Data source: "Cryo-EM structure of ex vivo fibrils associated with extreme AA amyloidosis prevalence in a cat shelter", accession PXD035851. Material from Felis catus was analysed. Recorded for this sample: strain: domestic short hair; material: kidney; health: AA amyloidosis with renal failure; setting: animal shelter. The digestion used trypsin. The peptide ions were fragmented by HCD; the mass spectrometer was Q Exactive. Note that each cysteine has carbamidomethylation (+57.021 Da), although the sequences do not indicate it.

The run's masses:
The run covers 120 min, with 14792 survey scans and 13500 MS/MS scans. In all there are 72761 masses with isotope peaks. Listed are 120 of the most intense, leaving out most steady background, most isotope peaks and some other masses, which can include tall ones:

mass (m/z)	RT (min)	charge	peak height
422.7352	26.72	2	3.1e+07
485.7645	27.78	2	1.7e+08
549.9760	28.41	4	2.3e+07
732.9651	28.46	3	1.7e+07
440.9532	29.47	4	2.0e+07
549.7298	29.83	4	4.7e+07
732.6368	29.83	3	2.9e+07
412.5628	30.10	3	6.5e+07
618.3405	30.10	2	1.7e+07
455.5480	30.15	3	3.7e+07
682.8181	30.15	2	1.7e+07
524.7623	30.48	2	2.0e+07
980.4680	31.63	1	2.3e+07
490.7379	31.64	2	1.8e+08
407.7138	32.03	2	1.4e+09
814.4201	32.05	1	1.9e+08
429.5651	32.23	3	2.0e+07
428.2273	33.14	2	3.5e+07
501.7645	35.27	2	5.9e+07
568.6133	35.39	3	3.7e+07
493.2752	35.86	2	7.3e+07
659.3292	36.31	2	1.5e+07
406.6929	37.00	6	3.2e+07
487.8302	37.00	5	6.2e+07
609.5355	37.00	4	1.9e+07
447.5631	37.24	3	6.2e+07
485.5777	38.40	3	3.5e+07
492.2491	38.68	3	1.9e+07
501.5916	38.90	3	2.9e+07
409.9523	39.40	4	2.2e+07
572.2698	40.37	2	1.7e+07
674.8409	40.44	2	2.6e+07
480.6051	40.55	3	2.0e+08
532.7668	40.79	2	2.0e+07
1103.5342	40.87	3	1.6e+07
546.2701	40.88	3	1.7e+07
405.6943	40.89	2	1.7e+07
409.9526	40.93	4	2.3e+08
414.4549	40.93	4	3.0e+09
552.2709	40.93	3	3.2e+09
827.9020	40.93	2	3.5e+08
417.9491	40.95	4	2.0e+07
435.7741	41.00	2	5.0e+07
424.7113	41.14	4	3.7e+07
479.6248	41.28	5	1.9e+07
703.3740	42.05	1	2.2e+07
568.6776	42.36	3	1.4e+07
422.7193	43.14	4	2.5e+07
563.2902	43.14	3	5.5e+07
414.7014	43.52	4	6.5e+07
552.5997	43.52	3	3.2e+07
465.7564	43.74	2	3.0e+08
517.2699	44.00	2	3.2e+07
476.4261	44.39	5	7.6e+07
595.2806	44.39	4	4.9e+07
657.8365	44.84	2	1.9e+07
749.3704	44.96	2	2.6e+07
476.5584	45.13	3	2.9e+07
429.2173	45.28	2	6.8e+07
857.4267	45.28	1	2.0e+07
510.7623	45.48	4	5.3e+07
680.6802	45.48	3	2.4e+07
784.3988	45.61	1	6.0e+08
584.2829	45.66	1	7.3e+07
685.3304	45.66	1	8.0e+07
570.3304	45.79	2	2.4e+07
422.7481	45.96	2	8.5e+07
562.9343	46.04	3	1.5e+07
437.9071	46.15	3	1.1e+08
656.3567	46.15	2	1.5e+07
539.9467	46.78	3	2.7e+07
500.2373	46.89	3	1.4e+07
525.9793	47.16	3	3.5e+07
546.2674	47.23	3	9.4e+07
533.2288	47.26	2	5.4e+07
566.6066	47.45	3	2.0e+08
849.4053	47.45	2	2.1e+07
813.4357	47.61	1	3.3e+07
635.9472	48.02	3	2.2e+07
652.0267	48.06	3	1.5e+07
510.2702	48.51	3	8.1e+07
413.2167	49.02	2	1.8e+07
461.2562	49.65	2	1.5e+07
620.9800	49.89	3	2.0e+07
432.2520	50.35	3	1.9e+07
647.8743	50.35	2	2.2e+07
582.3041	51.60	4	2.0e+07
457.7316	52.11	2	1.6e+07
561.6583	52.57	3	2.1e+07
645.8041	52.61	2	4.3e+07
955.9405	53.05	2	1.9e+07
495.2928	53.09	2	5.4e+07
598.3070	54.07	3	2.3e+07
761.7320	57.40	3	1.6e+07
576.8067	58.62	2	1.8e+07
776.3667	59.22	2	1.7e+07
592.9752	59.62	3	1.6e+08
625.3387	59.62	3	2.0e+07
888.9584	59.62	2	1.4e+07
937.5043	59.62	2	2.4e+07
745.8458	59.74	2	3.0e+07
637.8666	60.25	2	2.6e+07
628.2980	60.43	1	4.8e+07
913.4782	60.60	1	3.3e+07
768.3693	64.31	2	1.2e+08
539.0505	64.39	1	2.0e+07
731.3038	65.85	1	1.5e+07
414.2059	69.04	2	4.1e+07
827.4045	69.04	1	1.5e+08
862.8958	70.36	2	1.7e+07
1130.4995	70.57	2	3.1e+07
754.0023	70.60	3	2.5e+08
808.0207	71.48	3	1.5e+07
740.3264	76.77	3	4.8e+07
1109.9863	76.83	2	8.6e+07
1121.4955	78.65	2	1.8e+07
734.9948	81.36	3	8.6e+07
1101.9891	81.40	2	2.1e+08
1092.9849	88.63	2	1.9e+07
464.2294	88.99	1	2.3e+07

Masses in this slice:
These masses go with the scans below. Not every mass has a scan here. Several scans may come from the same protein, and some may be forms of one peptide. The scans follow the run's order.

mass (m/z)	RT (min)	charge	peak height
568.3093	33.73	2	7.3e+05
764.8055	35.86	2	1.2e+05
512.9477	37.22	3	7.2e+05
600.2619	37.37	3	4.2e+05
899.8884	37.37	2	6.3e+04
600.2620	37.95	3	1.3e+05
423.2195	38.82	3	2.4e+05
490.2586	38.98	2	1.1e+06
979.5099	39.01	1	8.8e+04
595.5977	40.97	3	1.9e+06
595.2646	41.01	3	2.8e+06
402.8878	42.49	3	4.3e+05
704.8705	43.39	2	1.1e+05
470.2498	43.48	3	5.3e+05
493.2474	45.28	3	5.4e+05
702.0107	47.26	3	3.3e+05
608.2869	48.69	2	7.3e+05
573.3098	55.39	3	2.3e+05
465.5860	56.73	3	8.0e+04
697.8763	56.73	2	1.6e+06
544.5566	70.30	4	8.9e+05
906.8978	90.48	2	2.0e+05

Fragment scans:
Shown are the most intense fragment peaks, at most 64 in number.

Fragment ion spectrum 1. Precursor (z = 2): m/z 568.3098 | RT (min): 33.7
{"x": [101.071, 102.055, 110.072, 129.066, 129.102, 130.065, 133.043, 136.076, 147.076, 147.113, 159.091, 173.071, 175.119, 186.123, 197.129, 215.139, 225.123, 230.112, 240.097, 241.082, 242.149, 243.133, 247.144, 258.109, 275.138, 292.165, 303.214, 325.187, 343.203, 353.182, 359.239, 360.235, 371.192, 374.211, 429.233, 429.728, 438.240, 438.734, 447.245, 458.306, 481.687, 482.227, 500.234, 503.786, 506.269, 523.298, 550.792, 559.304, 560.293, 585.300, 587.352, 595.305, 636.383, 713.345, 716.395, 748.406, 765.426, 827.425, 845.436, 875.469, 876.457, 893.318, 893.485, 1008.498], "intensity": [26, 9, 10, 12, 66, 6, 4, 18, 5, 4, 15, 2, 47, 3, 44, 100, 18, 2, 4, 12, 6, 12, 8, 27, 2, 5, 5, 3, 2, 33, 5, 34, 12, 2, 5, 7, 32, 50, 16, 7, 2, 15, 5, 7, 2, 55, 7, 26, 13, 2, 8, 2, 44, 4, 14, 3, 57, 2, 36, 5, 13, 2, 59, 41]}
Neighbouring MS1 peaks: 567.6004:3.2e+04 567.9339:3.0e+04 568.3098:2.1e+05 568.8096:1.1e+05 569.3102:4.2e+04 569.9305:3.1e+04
Putative peptide: EIQELYGKR
Confidence: firm
Peak assignments:
* 101.071 = imm(Q)
* 102.055 = a1
* 136.076 = imm(Y)
* 175.119 = y1
* 186.123 = GK internal
* 215.139 = a2
* 225.123 = b2-18
* 230.112 = QE-28 internal
* 240.097 = QE-18 internal
* 242.149 = IQ internal
* 243.133 = b2
* 258.109 = QE internal
* 303.214 = y2
* 353.182 = b3-18
* 360.235 = y3
* 371.192 = b3
* 374.211 = y6-18^2
* 438.240 = y7-18^2
* 438.734 = y7-17^2
* 447.245 = y7^2
* 482.227 = b4-18
* 500.234 = b4
* 503.786 = y8^2
* 506.269 = y4-17
* 523.298 = y4
* 559.304 = p-18^2
* 595.305 = b5-18
* 636.383 = y5
* 748.406 = y6-17
* 765.426 = y6
* 875.469 = y7-18
* 876.457 = y7-17
* 893.485 = y7

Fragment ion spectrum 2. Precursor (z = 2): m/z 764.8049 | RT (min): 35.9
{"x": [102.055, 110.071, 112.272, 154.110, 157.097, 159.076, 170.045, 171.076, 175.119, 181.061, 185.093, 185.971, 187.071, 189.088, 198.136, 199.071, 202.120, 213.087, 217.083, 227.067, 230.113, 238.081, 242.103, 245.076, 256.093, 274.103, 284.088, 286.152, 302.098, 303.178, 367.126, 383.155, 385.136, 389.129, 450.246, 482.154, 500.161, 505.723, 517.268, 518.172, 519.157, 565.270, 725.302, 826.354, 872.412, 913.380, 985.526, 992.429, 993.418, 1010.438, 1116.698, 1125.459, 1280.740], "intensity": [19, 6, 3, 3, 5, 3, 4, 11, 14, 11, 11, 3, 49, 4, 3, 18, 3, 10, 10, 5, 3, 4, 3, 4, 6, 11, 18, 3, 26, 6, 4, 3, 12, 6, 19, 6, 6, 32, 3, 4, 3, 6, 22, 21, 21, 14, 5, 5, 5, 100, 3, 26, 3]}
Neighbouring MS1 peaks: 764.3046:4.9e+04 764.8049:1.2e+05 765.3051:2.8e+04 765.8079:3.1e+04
Putative peptide: ESGEDPSTCDFQR as its M+1 isotope
Confidence: firm
Peak assignments:
* 102.055 = a1
* 157.097 = PS-28 internal
* 159.076 = GE-28 internal
* 175.119 = y1
* 185.093 = PS internal
* 187.071 = GE internal
* 189.088 = a2
* 199.071 = b2-18
* 213.087 = DP internal
* 217.083 = b2
* 227.067 = ED-18 internal
* 245.076 = ED internal
* 256.093 = b3-18
* 274.103 = b3
* 284.088 = GED-18 internal
* 286.152 = y2-17
* 302.098 = GED internal
* 303.178 = y2
* 385.136 = b4-18
* 389.129 = SGED internal
* 450.246 = y3
* 500.161 = b5-18
* 505.723 = y8^2
* 518.172 = b5
* 565.270 = y4
* 725.302 = y5
* 826.354 = y6
* 913.380 = y7
* 992.429 = y8-18
* 993.418 = y8-17
* 1010.438 = y8
* 1125.459 = y9

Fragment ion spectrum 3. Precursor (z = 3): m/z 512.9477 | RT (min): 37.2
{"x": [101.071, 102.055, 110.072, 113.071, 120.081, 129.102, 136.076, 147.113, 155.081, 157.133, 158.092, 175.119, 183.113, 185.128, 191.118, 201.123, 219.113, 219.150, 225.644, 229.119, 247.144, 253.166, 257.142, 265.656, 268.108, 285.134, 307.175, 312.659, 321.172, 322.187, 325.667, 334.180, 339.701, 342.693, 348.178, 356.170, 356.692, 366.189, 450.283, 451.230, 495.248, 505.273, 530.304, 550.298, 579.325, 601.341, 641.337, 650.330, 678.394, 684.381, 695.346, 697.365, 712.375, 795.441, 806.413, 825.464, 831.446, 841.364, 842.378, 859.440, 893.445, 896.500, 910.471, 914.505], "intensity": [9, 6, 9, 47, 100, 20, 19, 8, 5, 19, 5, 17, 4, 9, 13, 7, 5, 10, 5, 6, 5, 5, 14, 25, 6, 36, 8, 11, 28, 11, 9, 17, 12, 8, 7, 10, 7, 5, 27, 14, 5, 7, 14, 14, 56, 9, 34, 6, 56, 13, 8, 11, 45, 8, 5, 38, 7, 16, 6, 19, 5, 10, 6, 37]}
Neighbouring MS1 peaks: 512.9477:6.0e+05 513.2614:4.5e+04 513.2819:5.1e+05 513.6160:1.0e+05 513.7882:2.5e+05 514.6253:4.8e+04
Putative peptide: LRENQAFVEFRK
Confidence: firm
Peak assignments:
* 101.071 = imm(Q)
* 102.055 = imm(E)
* 120.081 = imm(F)
* 129.102 = y1-18
* 147.113 = y1
* 191.118 = b3-18^2
* 201.123 = VE-28 internal
* 219.113 = AF internal
* 219.150 = FV-28 internal
* 225.644 = y3^2
* 229.119 = VE internal
* 247.144 = FV internal
* 253.166 = b2-17
* 257.142 = b4^2
* 312.659 = b5-17^2
* 321.172 = b5^2
* 339.701 = y5^2
* 348.178 = b6-17^2
* 356.692 = b6^2
* 450.283 = y3
* 579.325 = y4
* 641.337 = b5
* 678.394 = y5
* 684.381 = a6
* 695.346 = b6-17
* 712.375 = b6
* 825.464 = y6
* 831.446 = a7
* 859.440 = b7
* 896.500 = y7

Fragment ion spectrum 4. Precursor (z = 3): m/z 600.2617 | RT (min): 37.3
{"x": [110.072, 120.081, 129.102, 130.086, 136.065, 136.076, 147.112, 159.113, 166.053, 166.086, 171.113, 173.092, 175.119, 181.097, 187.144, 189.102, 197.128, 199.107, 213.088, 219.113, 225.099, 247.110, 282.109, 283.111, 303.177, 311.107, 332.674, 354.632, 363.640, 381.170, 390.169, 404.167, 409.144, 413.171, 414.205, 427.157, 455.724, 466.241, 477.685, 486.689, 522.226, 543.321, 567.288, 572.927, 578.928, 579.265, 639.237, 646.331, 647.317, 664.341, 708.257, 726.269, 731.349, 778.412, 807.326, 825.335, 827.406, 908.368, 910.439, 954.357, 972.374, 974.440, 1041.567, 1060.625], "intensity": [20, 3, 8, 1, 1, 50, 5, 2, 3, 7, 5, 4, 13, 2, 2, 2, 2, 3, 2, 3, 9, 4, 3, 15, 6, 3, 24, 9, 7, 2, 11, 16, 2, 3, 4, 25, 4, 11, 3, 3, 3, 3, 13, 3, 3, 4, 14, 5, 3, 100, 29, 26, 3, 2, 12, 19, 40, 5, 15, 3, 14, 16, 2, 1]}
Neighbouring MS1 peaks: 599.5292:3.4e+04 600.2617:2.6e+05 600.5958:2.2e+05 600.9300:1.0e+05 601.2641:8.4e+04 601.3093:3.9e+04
Putative peptide: HSSDPDSVM(ox)YPTYGAR
Confidence: firm
Peak assignments:
* 110.072 = imm(H)
* 136.076 = imm(Y)
* 171.113 = PT-28 internal
* 175.119 = y1
* 181.097 = PT-18 internal
* 199.107 = PT internal
* 213.088 = DP internal
* 225.099 = b2
* 247.110 = VM(ox) internal
* 283.111 = M(ox)Y-28 internal
* 303.177 = y3
* 311.107 = M(ox)Y internal
* 332.674 = y6^2
* 354.632 = b7-18^2
* 363.640 = b7^2
* 404.167 = b8-18^2
* 409.144 = b4-18
* 413.171 = b8^2
* 414.205 = y7^2
* 427.157 = b4
* 466.241 = y4
* 477.685 = b9-18^2
* 486.689 = b9^2
* 567.288 = y5
* 578.928 = p-64^3
* 579.265 = p-64^3 M+1
* 639.237 = b6
* 646.331 = y6-18
* 647.317 = y6-17
* 664.341 = y6
* 708.257 = b7-18
* 726.269 = b7
* 807.326 = b8-18
* 825.335 = b8
* 827.406 = y7
* 908.368 = b9-64
* 910.439 = y8-64
* 954.357 = b9-18
* 972.374 = b9
* 974.440 = y8

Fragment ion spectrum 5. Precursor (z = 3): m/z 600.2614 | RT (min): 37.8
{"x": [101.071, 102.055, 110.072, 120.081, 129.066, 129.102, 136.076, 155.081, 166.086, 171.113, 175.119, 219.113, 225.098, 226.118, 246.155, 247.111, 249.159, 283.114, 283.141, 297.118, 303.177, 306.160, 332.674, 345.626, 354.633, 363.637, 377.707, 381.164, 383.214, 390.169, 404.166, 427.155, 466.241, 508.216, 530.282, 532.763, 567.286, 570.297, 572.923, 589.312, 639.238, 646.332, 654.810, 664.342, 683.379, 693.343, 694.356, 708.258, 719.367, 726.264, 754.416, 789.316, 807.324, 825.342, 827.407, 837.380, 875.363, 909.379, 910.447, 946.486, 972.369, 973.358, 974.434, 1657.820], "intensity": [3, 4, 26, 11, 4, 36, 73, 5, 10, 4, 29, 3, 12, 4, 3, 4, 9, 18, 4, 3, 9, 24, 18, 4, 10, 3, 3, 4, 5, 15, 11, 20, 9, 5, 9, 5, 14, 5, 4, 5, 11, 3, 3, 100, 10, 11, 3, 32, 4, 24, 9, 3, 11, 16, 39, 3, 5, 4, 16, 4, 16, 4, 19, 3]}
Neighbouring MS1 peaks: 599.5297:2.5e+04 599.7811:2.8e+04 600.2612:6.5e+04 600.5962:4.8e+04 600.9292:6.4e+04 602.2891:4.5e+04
The same precursor as scan 4. Shared peaks include that scan's y1, y3, y4, y5, y6, y6^2, y7 and y8.
Putative peptide: HSSDPDSVM(ox)YPTYGAR
Confidence: firm
Peak assignments:
* 101.071 = GA-28 internal
* 110.072 = imm(H)
* 129.066 = GA internal
* 136.076 = imm(Y)
* 175.119 = y1
* 225.098 = b2
* 246.155 = y2
* 247.111 = VM(ox) internal
* 303.177 = y3
* 332.674 = y6^2
* 354.633 = b7-18^2
* 363.637 = b7^2
* 404.166 = b8-18^2
* 427.155 = b4
* 466.241 = y4
* 567.286 = y5
* 639.238 = b6
* 646.332 = y6-18
* 664.342 = y6
* 708.258 = b7-18
* 726.264 = b7
* 807.324 = b8-18
* 825.342 = b8
* 827.407 = y7
* 972.369 = b9
* 974.434 = y8

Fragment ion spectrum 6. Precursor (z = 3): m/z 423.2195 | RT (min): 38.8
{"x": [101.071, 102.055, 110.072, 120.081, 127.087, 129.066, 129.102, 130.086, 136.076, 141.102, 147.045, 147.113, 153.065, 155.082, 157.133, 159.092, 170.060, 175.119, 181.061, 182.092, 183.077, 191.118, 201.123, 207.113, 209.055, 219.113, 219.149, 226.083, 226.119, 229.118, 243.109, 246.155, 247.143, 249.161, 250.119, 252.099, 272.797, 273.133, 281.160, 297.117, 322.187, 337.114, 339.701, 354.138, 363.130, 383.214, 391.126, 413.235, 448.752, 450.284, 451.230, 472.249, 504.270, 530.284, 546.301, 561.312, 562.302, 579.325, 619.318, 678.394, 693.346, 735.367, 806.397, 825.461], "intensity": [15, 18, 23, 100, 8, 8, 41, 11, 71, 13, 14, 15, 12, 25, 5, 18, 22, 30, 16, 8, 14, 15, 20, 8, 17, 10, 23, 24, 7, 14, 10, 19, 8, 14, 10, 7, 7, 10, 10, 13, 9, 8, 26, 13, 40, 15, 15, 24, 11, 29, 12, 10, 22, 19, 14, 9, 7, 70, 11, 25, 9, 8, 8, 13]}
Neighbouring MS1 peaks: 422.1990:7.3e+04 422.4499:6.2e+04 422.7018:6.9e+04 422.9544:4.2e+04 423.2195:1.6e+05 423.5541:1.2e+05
Against scan 3, this peptide measures about 269.18 Da lighter. Recurring here: that scan's y1, y3, y4, y5, y5^2 and y6.
Putative peptide: ENQAFVEFRK
Confidence: firm
Peak assignments:
* 101.071 = imm(Q)
* 102.055 = a1
* 120.081 = imm(F)
* 129.102 = y1-18
* 130.086 = y1-17
* 147.113 = y1
* 226.083 = b2-18
* 281.160 = y4-18^2
* 339.701 = y5^2
* 354.138 = b3-18
* 413.235 = y6^2
* 448.752 = y7^2
* 450.284 = y3
* 504.270 = y8-17^2
* 561.312 = y4-18
* 562.302 = y4-17
* 579.325 = y4
* 678.394 = y5
* 825.461 = y6

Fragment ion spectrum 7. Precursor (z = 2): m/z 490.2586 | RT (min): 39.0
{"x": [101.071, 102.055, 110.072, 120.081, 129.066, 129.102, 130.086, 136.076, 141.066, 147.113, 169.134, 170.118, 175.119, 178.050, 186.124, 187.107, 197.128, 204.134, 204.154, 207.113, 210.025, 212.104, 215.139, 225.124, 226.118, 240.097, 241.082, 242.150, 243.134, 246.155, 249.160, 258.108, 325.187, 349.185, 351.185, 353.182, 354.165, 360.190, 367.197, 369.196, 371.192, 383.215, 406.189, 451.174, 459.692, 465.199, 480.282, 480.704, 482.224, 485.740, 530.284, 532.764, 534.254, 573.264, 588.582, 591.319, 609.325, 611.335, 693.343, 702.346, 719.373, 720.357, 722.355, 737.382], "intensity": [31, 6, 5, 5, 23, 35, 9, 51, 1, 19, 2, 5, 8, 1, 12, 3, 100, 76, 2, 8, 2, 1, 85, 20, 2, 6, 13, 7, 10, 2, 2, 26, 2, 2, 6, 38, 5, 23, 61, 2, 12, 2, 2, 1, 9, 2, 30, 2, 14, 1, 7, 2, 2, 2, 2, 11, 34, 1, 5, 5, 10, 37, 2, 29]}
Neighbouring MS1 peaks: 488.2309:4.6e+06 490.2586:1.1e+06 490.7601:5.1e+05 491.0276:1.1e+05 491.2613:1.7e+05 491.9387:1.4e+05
Relative to scan 1, the neutral mass is about 156.10 Da lighter. Shared peaks include that scan's b2 and b3. Moved by the same mass: that scan's y2 to 147.113 (y1 here), y3 to 204.134 (y2 here), y4 to 367.197 (y3 here), y5 to 480.282 (y4 here), y6 to 609.325 (y5 here).
Putative peptide: EIQELYGK
Confidence: firm
Peak assignments:
* 101.071 = imm(Q)
* 102.055 = a1
* 129.102 = y1-18
* 130.086 = y1-17
* 136.076 = imm(Y)
* 147.113 = y1
* 186.124 = y2-18
* 187.107 = y2-17
* 204.134 = y2
* 215.139 = a2
* 225.124 = b2-18
* 240.097 = QE-18 internal
* 242.150 = IQ internal
* 243.134 = b2
* 258.108 = QE internal
* 349.185 = y3-18
* 353.182 = b3-18
* 354.165 = b3-17
* 360.190 = y6-18^2
* 367.197 = y3
* 369.196 = y6^2
* 371.192 = b3
* 480.282 = y4
* 482.224 = b4-18
* 534.254 = QELY internal
* 591.319 = y5-18
* 609.325 = y5
* 719.373 = y6-18
* 720.357 = y6-17
* 737.382 = y6

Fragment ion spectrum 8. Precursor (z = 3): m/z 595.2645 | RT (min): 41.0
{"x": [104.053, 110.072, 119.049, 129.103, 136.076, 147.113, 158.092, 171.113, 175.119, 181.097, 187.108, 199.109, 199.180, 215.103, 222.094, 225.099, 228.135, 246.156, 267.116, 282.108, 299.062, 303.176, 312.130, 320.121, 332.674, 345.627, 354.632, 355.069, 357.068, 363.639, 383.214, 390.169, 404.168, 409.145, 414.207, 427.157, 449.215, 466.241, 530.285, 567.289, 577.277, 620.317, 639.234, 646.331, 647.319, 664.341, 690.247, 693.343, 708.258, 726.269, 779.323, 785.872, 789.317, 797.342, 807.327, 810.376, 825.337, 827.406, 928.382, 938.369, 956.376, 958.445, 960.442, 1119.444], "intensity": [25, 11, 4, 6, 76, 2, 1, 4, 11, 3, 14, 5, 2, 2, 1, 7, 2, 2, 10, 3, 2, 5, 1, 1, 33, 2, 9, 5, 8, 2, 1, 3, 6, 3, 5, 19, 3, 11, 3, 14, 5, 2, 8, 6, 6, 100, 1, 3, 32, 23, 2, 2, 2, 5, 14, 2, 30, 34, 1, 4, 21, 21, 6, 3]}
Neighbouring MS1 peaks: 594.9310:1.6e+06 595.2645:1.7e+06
Putative peptide: HSSDPDSVMYPTYGAR as its M+1 isotope
Confidence: firm
Peak assignments:
* 104.053 = imm(M)
* 110.072 = imm(H)
* 136.076 = imm(Y)
* 158.092 = y1-17
* 171.113 = PT-28 internal
* 175.119 = y1
* 181.097 = PT-18 internal
* 187.108 = SV internal
* 199.109 = PT internal
* 225.099 = b2
* 246.156 = y2
* 303.176 = y3
* 312.130 = b3
* 320.121 = b6^2
* 332.674 = y6^2
* 354.632 = b7-18^2
* 363.639 = b7^2
* 404.168 = b8-18^2
* 409.145 = b4-18
* 414.207 = y7^2
* 427.157 = b4
* 449.215 = y4-17
* 466.241 = y4
* 567.289 = y5
* 639.234 = b6
* 646.331 = y6-18
* 647.319 = y6-17
* 664.341 = y6
* 708.258 = b7-18
* 726.269 = b7
* 797.342 = a8
* 807.327 = b8-18
* 810.376 = y7-17
* 825.337 = b8
* 827.406 = y7
* 928.382 = a9
* 938.369 = b9-18
* 956.376 = b9
* 958.445 = y8
* 1119.444 = b10

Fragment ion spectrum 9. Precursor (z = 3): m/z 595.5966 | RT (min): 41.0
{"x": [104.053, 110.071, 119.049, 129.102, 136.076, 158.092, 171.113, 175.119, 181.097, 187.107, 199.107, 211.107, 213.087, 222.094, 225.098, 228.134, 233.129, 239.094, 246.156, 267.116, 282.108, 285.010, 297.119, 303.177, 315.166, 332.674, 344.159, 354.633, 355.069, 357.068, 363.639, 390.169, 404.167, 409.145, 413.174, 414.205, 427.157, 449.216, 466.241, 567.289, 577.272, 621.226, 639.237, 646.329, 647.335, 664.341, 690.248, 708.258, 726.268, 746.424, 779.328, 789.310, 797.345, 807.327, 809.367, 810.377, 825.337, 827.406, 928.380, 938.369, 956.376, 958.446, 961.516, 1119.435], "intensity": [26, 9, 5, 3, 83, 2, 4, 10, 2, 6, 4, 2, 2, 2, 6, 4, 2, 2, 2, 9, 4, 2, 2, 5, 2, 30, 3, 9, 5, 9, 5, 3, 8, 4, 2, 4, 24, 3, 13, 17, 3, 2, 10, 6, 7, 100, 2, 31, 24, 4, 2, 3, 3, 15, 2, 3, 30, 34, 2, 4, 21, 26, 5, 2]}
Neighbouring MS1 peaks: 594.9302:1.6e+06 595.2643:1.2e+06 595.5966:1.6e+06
Putative peptide: HSSDPDSVMYPTYGAR as its M+2 isotope
Confidence: firm
Peak assignments:
* 104.053 = imm(M)
* 110.071 = imm(H)
* 136.076 = imm(Y)
* 158.092 = y1-17
* 171.113 = PT-28 internal
* 175.119 = y1
* 181.097 = PT-18 internal
* 187.107 = SV internal
* 199.107 = PT internal
* 213.087 = DP internal
* 225.098 = b2
* 246.156 = y2
* 303.177 = y3
* 332.674 = y6^2
* 354.633 = b7-18^2
* 363.639 = b7^2
* 404.167 = b8-18^2
* 409.145 = b4-18
* 413.174 = b8^2
* 414.205 = y7^2
* 427.157 = b4
* 449.216 = y4-17
* 466.241 = y4
* 567.289 = y5
* 621.226 = b6-18
* 639.237 = b6
* 646.329 = y6-18
* 647.335 = y6-18 M+1
* 664.341 = y6
* 708.258 = b7-18
* 726.268 = b7
* 797.345 = a8
* 807.327 = b8-18
* 810.377 = y7-17
* 825.337 = b8
* 827.406 = y7
* 928.380 = a9
* 938.369 = b9-18
* 956.376 = b9
* 958.446 = y8
* 1119.435 = b10

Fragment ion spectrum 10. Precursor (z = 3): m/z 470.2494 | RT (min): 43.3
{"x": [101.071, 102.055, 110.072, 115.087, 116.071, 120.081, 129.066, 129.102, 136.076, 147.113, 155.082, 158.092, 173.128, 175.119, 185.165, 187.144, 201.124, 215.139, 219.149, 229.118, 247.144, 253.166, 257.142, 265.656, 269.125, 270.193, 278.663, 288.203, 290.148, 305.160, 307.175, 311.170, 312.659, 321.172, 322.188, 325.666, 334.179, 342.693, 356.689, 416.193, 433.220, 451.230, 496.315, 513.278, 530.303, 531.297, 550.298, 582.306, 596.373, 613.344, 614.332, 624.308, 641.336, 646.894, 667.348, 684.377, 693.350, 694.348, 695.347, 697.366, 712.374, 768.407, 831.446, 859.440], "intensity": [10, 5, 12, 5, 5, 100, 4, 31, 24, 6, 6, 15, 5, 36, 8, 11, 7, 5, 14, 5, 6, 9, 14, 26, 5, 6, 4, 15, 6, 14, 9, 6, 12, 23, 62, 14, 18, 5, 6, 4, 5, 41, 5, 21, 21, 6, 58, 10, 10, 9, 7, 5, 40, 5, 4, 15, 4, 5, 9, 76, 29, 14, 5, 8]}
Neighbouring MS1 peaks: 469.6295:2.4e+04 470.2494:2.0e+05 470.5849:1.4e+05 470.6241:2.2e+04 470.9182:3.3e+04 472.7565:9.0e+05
Relative to scan 3, the neutral mass is about 128.09 Da lighter. The peaks in common include that scan's b4^2, b5, b5^2, b6, b6^2 and b7. Shifted by that mass: scan 3's y3 to 322.188 (y2 here), y4 to 451.230 (y3 here), y5 to 550.298 (y4 here), y6 to 697.366 (y5 here), y7 to 768.407 (y6 here).
Putative peptide: LRENQAFVEFR
Confidence: firm
Peak assignments:
* 101.071 = imm(Q)
* 102.055 = imm(E)
* 120.081 = imm(F)
* 158.092 = y1-17
* 175.119 = y1
* 201.124 = VE-28 internal
* 219.149 = FV-28 internal
* 229.118 = VE internal
* 247.144 = FV internal
* 253.166 = b2-17
* 257.142 = b4^2
* 270.193 = b2
* 305.160 = y2-17
* 312.659 = b5-17^2
* 321.172 = b5^2
* 322.188 = y2
* 356.689 = b6^2
* 433.220 = y3-18
* 451.230 = y3
* 513.278 = b4
* 550.298 = y4
* 613.344 = a5
* 624.308 = b5-17
* 641.336 = b5
* 684.377 = a6
* 695.347 = b6-17
* 697.366 = y5
* 712.374 = b6
* 768.407 = y6
* 831.446 = a7
* 859.440 = b7

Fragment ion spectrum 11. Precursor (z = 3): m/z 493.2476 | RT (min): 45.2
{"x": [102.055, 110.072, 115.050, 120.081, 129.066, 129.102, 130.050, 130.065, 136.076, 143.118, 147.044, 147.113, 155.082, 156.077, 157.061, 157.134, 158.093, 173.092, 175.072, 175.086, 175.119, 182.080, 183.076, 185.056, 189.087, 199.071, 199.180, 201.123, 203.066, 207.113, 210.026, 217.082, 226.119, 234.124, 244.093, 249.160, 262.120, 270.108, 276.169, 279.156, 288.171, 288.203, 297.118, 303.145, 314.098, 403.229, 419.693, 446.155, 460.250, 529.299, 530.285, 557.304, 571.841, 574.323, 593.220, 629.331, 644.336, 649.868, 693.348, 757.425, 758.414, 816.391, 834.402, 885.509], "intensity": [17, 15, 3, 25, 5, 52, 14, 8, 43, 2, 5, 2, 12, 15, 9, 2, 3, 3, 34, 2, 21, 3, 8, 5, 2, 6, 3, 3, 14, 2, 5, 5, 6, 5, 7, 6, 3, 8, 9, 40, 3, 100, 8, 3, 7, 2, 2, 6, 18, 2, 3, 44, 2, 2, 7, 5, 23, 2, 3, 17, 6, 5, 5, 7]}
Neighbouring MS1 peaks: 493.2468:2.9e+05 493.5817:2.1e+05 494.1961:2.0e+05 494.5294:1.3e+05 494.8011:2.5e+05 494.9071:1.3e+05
Putative peptide: DSENFKLSPGDIR
Confidence: firm
Peak assignments:
* 102.055 = imm(E)
* 120.081 = imm(F)
* 155.082 = PG internal
* 158.093 = y1-17
* 175.072 = a2
* 175.119 = y1
* 185.056 = b2-18
* 189.087 = SE-28 internal
* 199.071 = SE-18 internal
* 201.123 = LS internal
* 203.066 = b2
* 217.082 = SE internal
* 234.124 = NF-28 internal
* 244.093 = EN internal
* 262.120 = NF internal
* 270.108 = PGD internal
* 276.169 = FK internal
* 279.156 = y5^2
* 288.203 = y2
* 314.098 = b3-18
* 403.229 = y3
* 446.155 = b4
* 460.250 = y4
* 557.304 = y5
* 593.220 = b5
* 629.331 = y11-18^2
* 644.336 = y6
* 757.425 = y7
* 816.391 = b7-18
* 834.402 = b7
* 885.509 = y8

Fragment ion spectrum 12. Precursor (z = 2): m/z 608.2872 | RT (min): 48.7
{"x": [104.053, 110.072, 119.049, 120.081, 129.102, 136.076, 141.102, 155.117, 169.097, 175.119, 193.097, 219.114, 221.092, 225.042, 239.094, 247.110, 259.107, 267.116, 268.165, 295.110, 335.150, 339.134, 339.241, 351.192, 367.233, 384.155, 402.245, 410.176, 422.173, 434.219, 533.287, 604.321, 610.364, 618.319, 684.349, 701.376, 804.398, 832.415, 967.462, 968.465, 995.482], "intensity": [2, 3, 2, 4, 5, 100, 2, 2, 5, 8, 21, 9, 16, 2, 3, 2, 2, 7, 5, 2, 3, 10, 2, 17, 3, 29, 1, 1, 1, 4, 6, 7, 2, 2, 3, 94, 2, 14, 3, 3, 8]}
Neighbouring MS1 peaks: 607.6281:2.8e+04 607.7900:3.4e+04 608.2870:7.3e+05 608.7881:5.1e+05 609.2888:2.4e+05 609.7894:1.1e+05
Putative peptide: GYYMPAVVCR
Confidence: firm
Peak assignments:
* 104.053 = imm(M)
* 136.076 = imm(Y)
* 141.102 = PA-28 internal
* 169.097 = PA internal
* 175.119 = y1
* 193.097 = a2
* 221.092 = b2
* 267.116 = YM-28 internal
* 268.165 = PAV internal
* 295.110 = YM internal
* 335.150 = y2
* 351.192 = y6^2
* 367.233 = PAVV internal
* 384.155 = b3
* 434.219 = y3
* 533.287 = y4
* 604.321 = y5
* 684.349 = y6-17
* 701.376 = y6
* 832.415 = y7
* 995.482 = y8

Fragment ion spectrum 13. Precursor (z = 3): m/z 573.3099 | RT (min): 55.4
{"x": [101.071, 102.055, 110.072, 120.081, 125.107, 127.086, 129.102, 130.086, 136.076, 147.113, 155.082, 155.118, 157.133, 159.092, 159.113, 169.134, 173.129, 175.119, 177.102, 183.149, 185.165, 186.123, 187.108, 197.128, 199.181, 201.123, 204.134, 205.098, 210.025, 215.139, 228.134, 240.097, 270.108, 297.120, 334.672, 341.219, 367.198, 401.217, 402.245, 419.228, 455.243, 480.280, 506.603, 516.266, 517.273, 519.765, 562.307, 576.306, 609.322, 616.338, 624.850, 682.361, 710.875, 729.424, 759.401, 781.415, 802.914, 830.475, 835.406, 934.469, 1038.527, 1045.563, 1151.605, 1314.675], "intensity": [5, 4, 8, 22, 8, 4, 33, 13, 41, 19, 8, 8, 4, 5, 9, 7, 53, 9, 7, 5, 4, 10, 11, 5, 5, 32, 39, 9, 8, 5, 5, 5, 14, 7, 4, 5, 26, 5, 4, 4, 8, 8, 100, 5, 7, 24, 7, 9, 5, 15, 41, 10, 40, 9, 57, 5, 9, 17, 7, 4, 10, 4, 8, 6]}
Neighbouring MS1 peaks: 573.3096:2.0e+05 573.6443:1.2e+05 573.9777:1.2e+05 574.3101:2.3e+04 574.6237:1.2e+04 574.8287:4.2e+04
Against scan 7, the neutral mass is about 738.41 Da heavier. The peaks in common include that scan's y1, y2, y3, y4 and y5.
Putative peptide: LSPGDIREIQELYGK
Confidence: firm
Peak assignments:
* 101.071 = imm(Q)
* 102.055 = imm(E)
* 127.086 = PG-28 internal
* 129.102 = y1-18
* 130.086 = y1-17
* 136.076 = imm(Y)
* 147.113 = y1
* 155.082 = PG internal
* 173.129 = a2
* 186.123 = y2-18
* 187.108 = y2-17
* 201.123 = b2
* 204.134 = y2
* 270.108 = PGD internal
* 367.198 = y3
* 480.280 = y4
* 506.603 = y13^3
* 609.322 = y5
* 616.338 = y10-17^2
* 624.850 = y10^2
* 682.361 = y11^2
* 710.875 = y12^2
* 759.401 = y13^2
* 802.914 = y14^2

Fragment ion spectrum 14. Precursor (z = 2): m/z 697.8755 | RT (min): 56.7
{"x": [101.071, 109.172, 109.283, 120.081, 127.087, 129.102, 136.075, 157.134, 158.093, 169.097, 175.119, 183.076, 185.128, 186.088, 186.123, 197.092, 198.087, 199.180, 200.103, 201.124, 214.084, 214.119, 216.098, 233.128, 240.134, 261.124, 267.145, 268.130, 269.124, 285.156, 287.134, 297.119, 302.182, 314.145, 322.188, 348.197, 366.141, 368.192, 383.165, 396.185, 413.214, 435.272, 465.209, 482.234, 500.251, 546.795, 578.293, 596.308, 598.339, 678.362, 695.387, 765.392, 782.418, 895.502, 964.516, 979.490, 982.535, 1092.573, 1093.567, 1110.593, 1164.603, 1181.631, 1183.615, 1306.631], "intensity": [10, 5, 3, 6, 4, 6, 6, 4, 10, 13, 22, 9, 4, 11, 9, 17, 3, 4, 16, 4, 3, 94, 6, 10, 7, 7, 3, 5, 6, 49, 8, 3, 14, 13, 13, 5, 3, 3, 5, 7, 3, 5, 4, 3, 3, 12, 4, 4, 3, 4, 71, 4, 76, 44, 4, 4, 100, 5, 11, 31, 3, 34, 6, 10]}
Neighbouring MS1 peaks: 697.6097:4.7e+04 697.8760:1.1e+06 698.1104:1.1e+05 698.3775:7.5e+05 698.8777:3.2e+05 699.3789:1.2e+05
Putative peptide: VNAQSLSPYLFR
Confidence: firm
Peak assignments:
* 101.071 = imm(Q)
* 120.081 = imm(F)
* 136.075 = imm(Y)
* 158.093 = y1-17
* 175.119 = y1
* 186.088 = NA internal
* 186.123 = a2
* 197.092 = b2-17
* 198.087 = QS-18 internal
* 200.103 = AQ internal
* 201.124 = SL internal
* 214.119 = b2
* 216.098 = QS internal
* 233.128 = PY-28 internal
* 261.124 = PY internal
* 267.145 = b3-18
* 268.130 = b3-17
* 269.124 = AQS-18 internal
* 285.156 = b3
* 287.134 = AQS internal
* 314.145 = NAQ internal
* 322.188 = y2
* 396.185 = b4-17
* 413.214 = b4
* 435.272 = y3
* 482.234 = b5-18
* 500.251 = b5
* 546.795 = y9-18^2
* 596.308 = b6-17
* 598.339 = y4
* 678.362 = y5-17
* 695.387 = y5
* 765.392 = y6-17
* 782.418 = y6
* 895.502 = y7
* 964.516 = y8-18
* 982.535 = y8
* 1093.567 = y9-17
* 1110.593 = y9
* 1164.603 = y10-17
* 1181.631 = y10

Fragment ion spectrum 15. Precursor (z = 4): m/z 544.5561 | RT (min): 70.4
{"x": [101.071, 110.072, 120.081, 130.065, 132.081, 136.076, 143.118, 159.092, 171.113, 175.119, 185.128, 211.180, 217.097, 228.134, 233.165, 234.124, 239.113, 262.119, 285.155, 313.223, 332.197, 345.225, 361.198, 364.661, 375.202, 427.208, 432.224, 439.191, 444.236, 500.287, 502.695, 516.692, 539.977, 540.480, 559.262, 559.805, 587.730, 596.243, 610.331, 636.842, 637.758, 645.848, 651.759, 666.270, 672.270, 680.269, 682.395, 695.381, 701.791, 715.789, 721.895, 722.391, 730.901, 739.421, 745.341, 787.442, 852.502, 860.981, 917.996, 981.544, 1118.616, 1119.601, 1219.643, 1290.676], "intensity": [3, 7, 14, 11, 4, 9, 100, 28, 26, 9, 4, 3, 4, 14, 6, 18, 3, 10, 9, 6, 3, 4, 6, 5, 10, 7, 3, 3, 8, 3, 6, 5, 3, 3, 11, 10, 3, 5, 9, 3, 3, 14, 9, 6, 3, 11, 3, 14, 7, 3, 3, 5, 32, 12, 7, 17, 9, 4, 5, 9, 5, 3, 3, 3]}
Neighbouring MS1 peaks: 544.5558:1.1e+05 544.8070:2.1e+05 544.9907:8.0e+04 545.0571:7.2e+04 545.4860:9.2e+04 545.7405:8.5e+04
Putative peptide: GLGINFLAVATHELGHSLGLR
Confidence: firm
Peak assignments:
* 110.072 = imm(H)
* 120.081 = imm(F)
* 143.118 = a2
* 171.113 = b2
* 175.119 = y1
* 185.128 = LA internal
* 228.134 = b3
* 234.124 = NF-28 internal
* 239.113 = TH internal
* 262.119 = NF internal
* 285.155 = GIN internal
* 332.197 = FLA internal
* 345.225 = y3
* 375.202 = INF internal
* 432.224 = GINF internal
* 439.191 = ATHE internal
* 559.805 = y10^2
* 610.331 = y11^2
* 636.842 = y12-18^2
* 645.848 = y12^2
* 682.395 = y6
* 695.381 = y13^2
* 721.895 = y14-18^2
* 722.391 = y7-17
* 730.901 = y14^2
* 739.421 = y7
* 787.442 = y15^2
* 852.502 = y8
* 860.981 = y16^2
* 917.996 = y17^2
* 981.544 = y9
* 1118.616 = y10
* 1219.643 = y11
* 1290.676 = y12

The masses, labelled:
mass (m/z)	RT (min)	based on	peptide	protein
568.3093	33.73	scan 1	EIQELYGKR	MMP7
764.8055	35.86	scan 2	ESGEDPSTCDFQR as its M+1 isotope	SPP2
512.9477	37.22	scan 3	LRENQAFVEFRK	NIPSNAP2
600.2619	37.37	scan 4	HSSDPDSVM(ox)YPTYGAR	MMP7
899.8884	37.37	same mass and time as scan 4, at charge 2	HSSDPDSVM(ox)YPTYGAR	MMP7
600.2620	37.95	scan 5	HSSDPDSVM(ox)YPTYGAR	MMP7
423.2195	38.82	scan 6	ENQAFVEFRK	NIPSNAP2
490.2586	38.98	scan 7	EIQELYGK	MMP7
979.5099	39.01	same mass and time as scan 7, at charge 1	EIQELYGK	MMP7
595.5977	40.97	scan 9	HSSDPDSVMYPTYGAR as its M+2 isotope	MMP7
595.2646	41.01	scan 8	HSSDPDSVMYPTYGAR as its M+1 isotope	MMP7
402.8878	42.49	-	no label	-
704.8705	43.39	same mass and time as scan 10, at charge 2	LRENQAFVEFR	NIPSNAP2
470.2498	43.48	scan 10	LRENQAFVEFR	NIPSNAP2
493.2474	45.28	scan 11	DSENFKLSPGDIR	MMP7
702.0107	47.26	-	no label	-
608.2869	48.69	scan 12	GYYMPAVVCR	SPP2
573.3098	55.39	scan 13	LSPGDIREIQELYGK	MMP7
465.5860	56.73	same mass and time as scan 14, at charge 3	VNAQSLSPYLFR	SPP2
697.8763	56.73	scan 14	VNAQSLSPYLFR	SPP2
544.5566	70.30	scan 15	GLGINFLAVATHELGHSLGLR	MMP7
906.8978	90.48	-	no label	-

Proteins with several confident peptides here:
- Scans 1, 4, 5, 7, 8, 9, 11, 13 and 15: 6 peptides of Matrilysin (MMP7, P55032). These scans cover residues 198-256 of its 262 residues.
- Scans 2, 12 and 14: 3 peptides of Secreted phosphoprotein 24 (SPP2, A0ABI8A913). These scans cover residues 85-96 and 129-151 of its 243 residues.
- Scans 3, 6 and 10: 3 peptides of NIPSNAP domain-containing protein (NIPSNAP2, A0ABI7XNY6). These scans cover residues 144-155 of its 286 residues.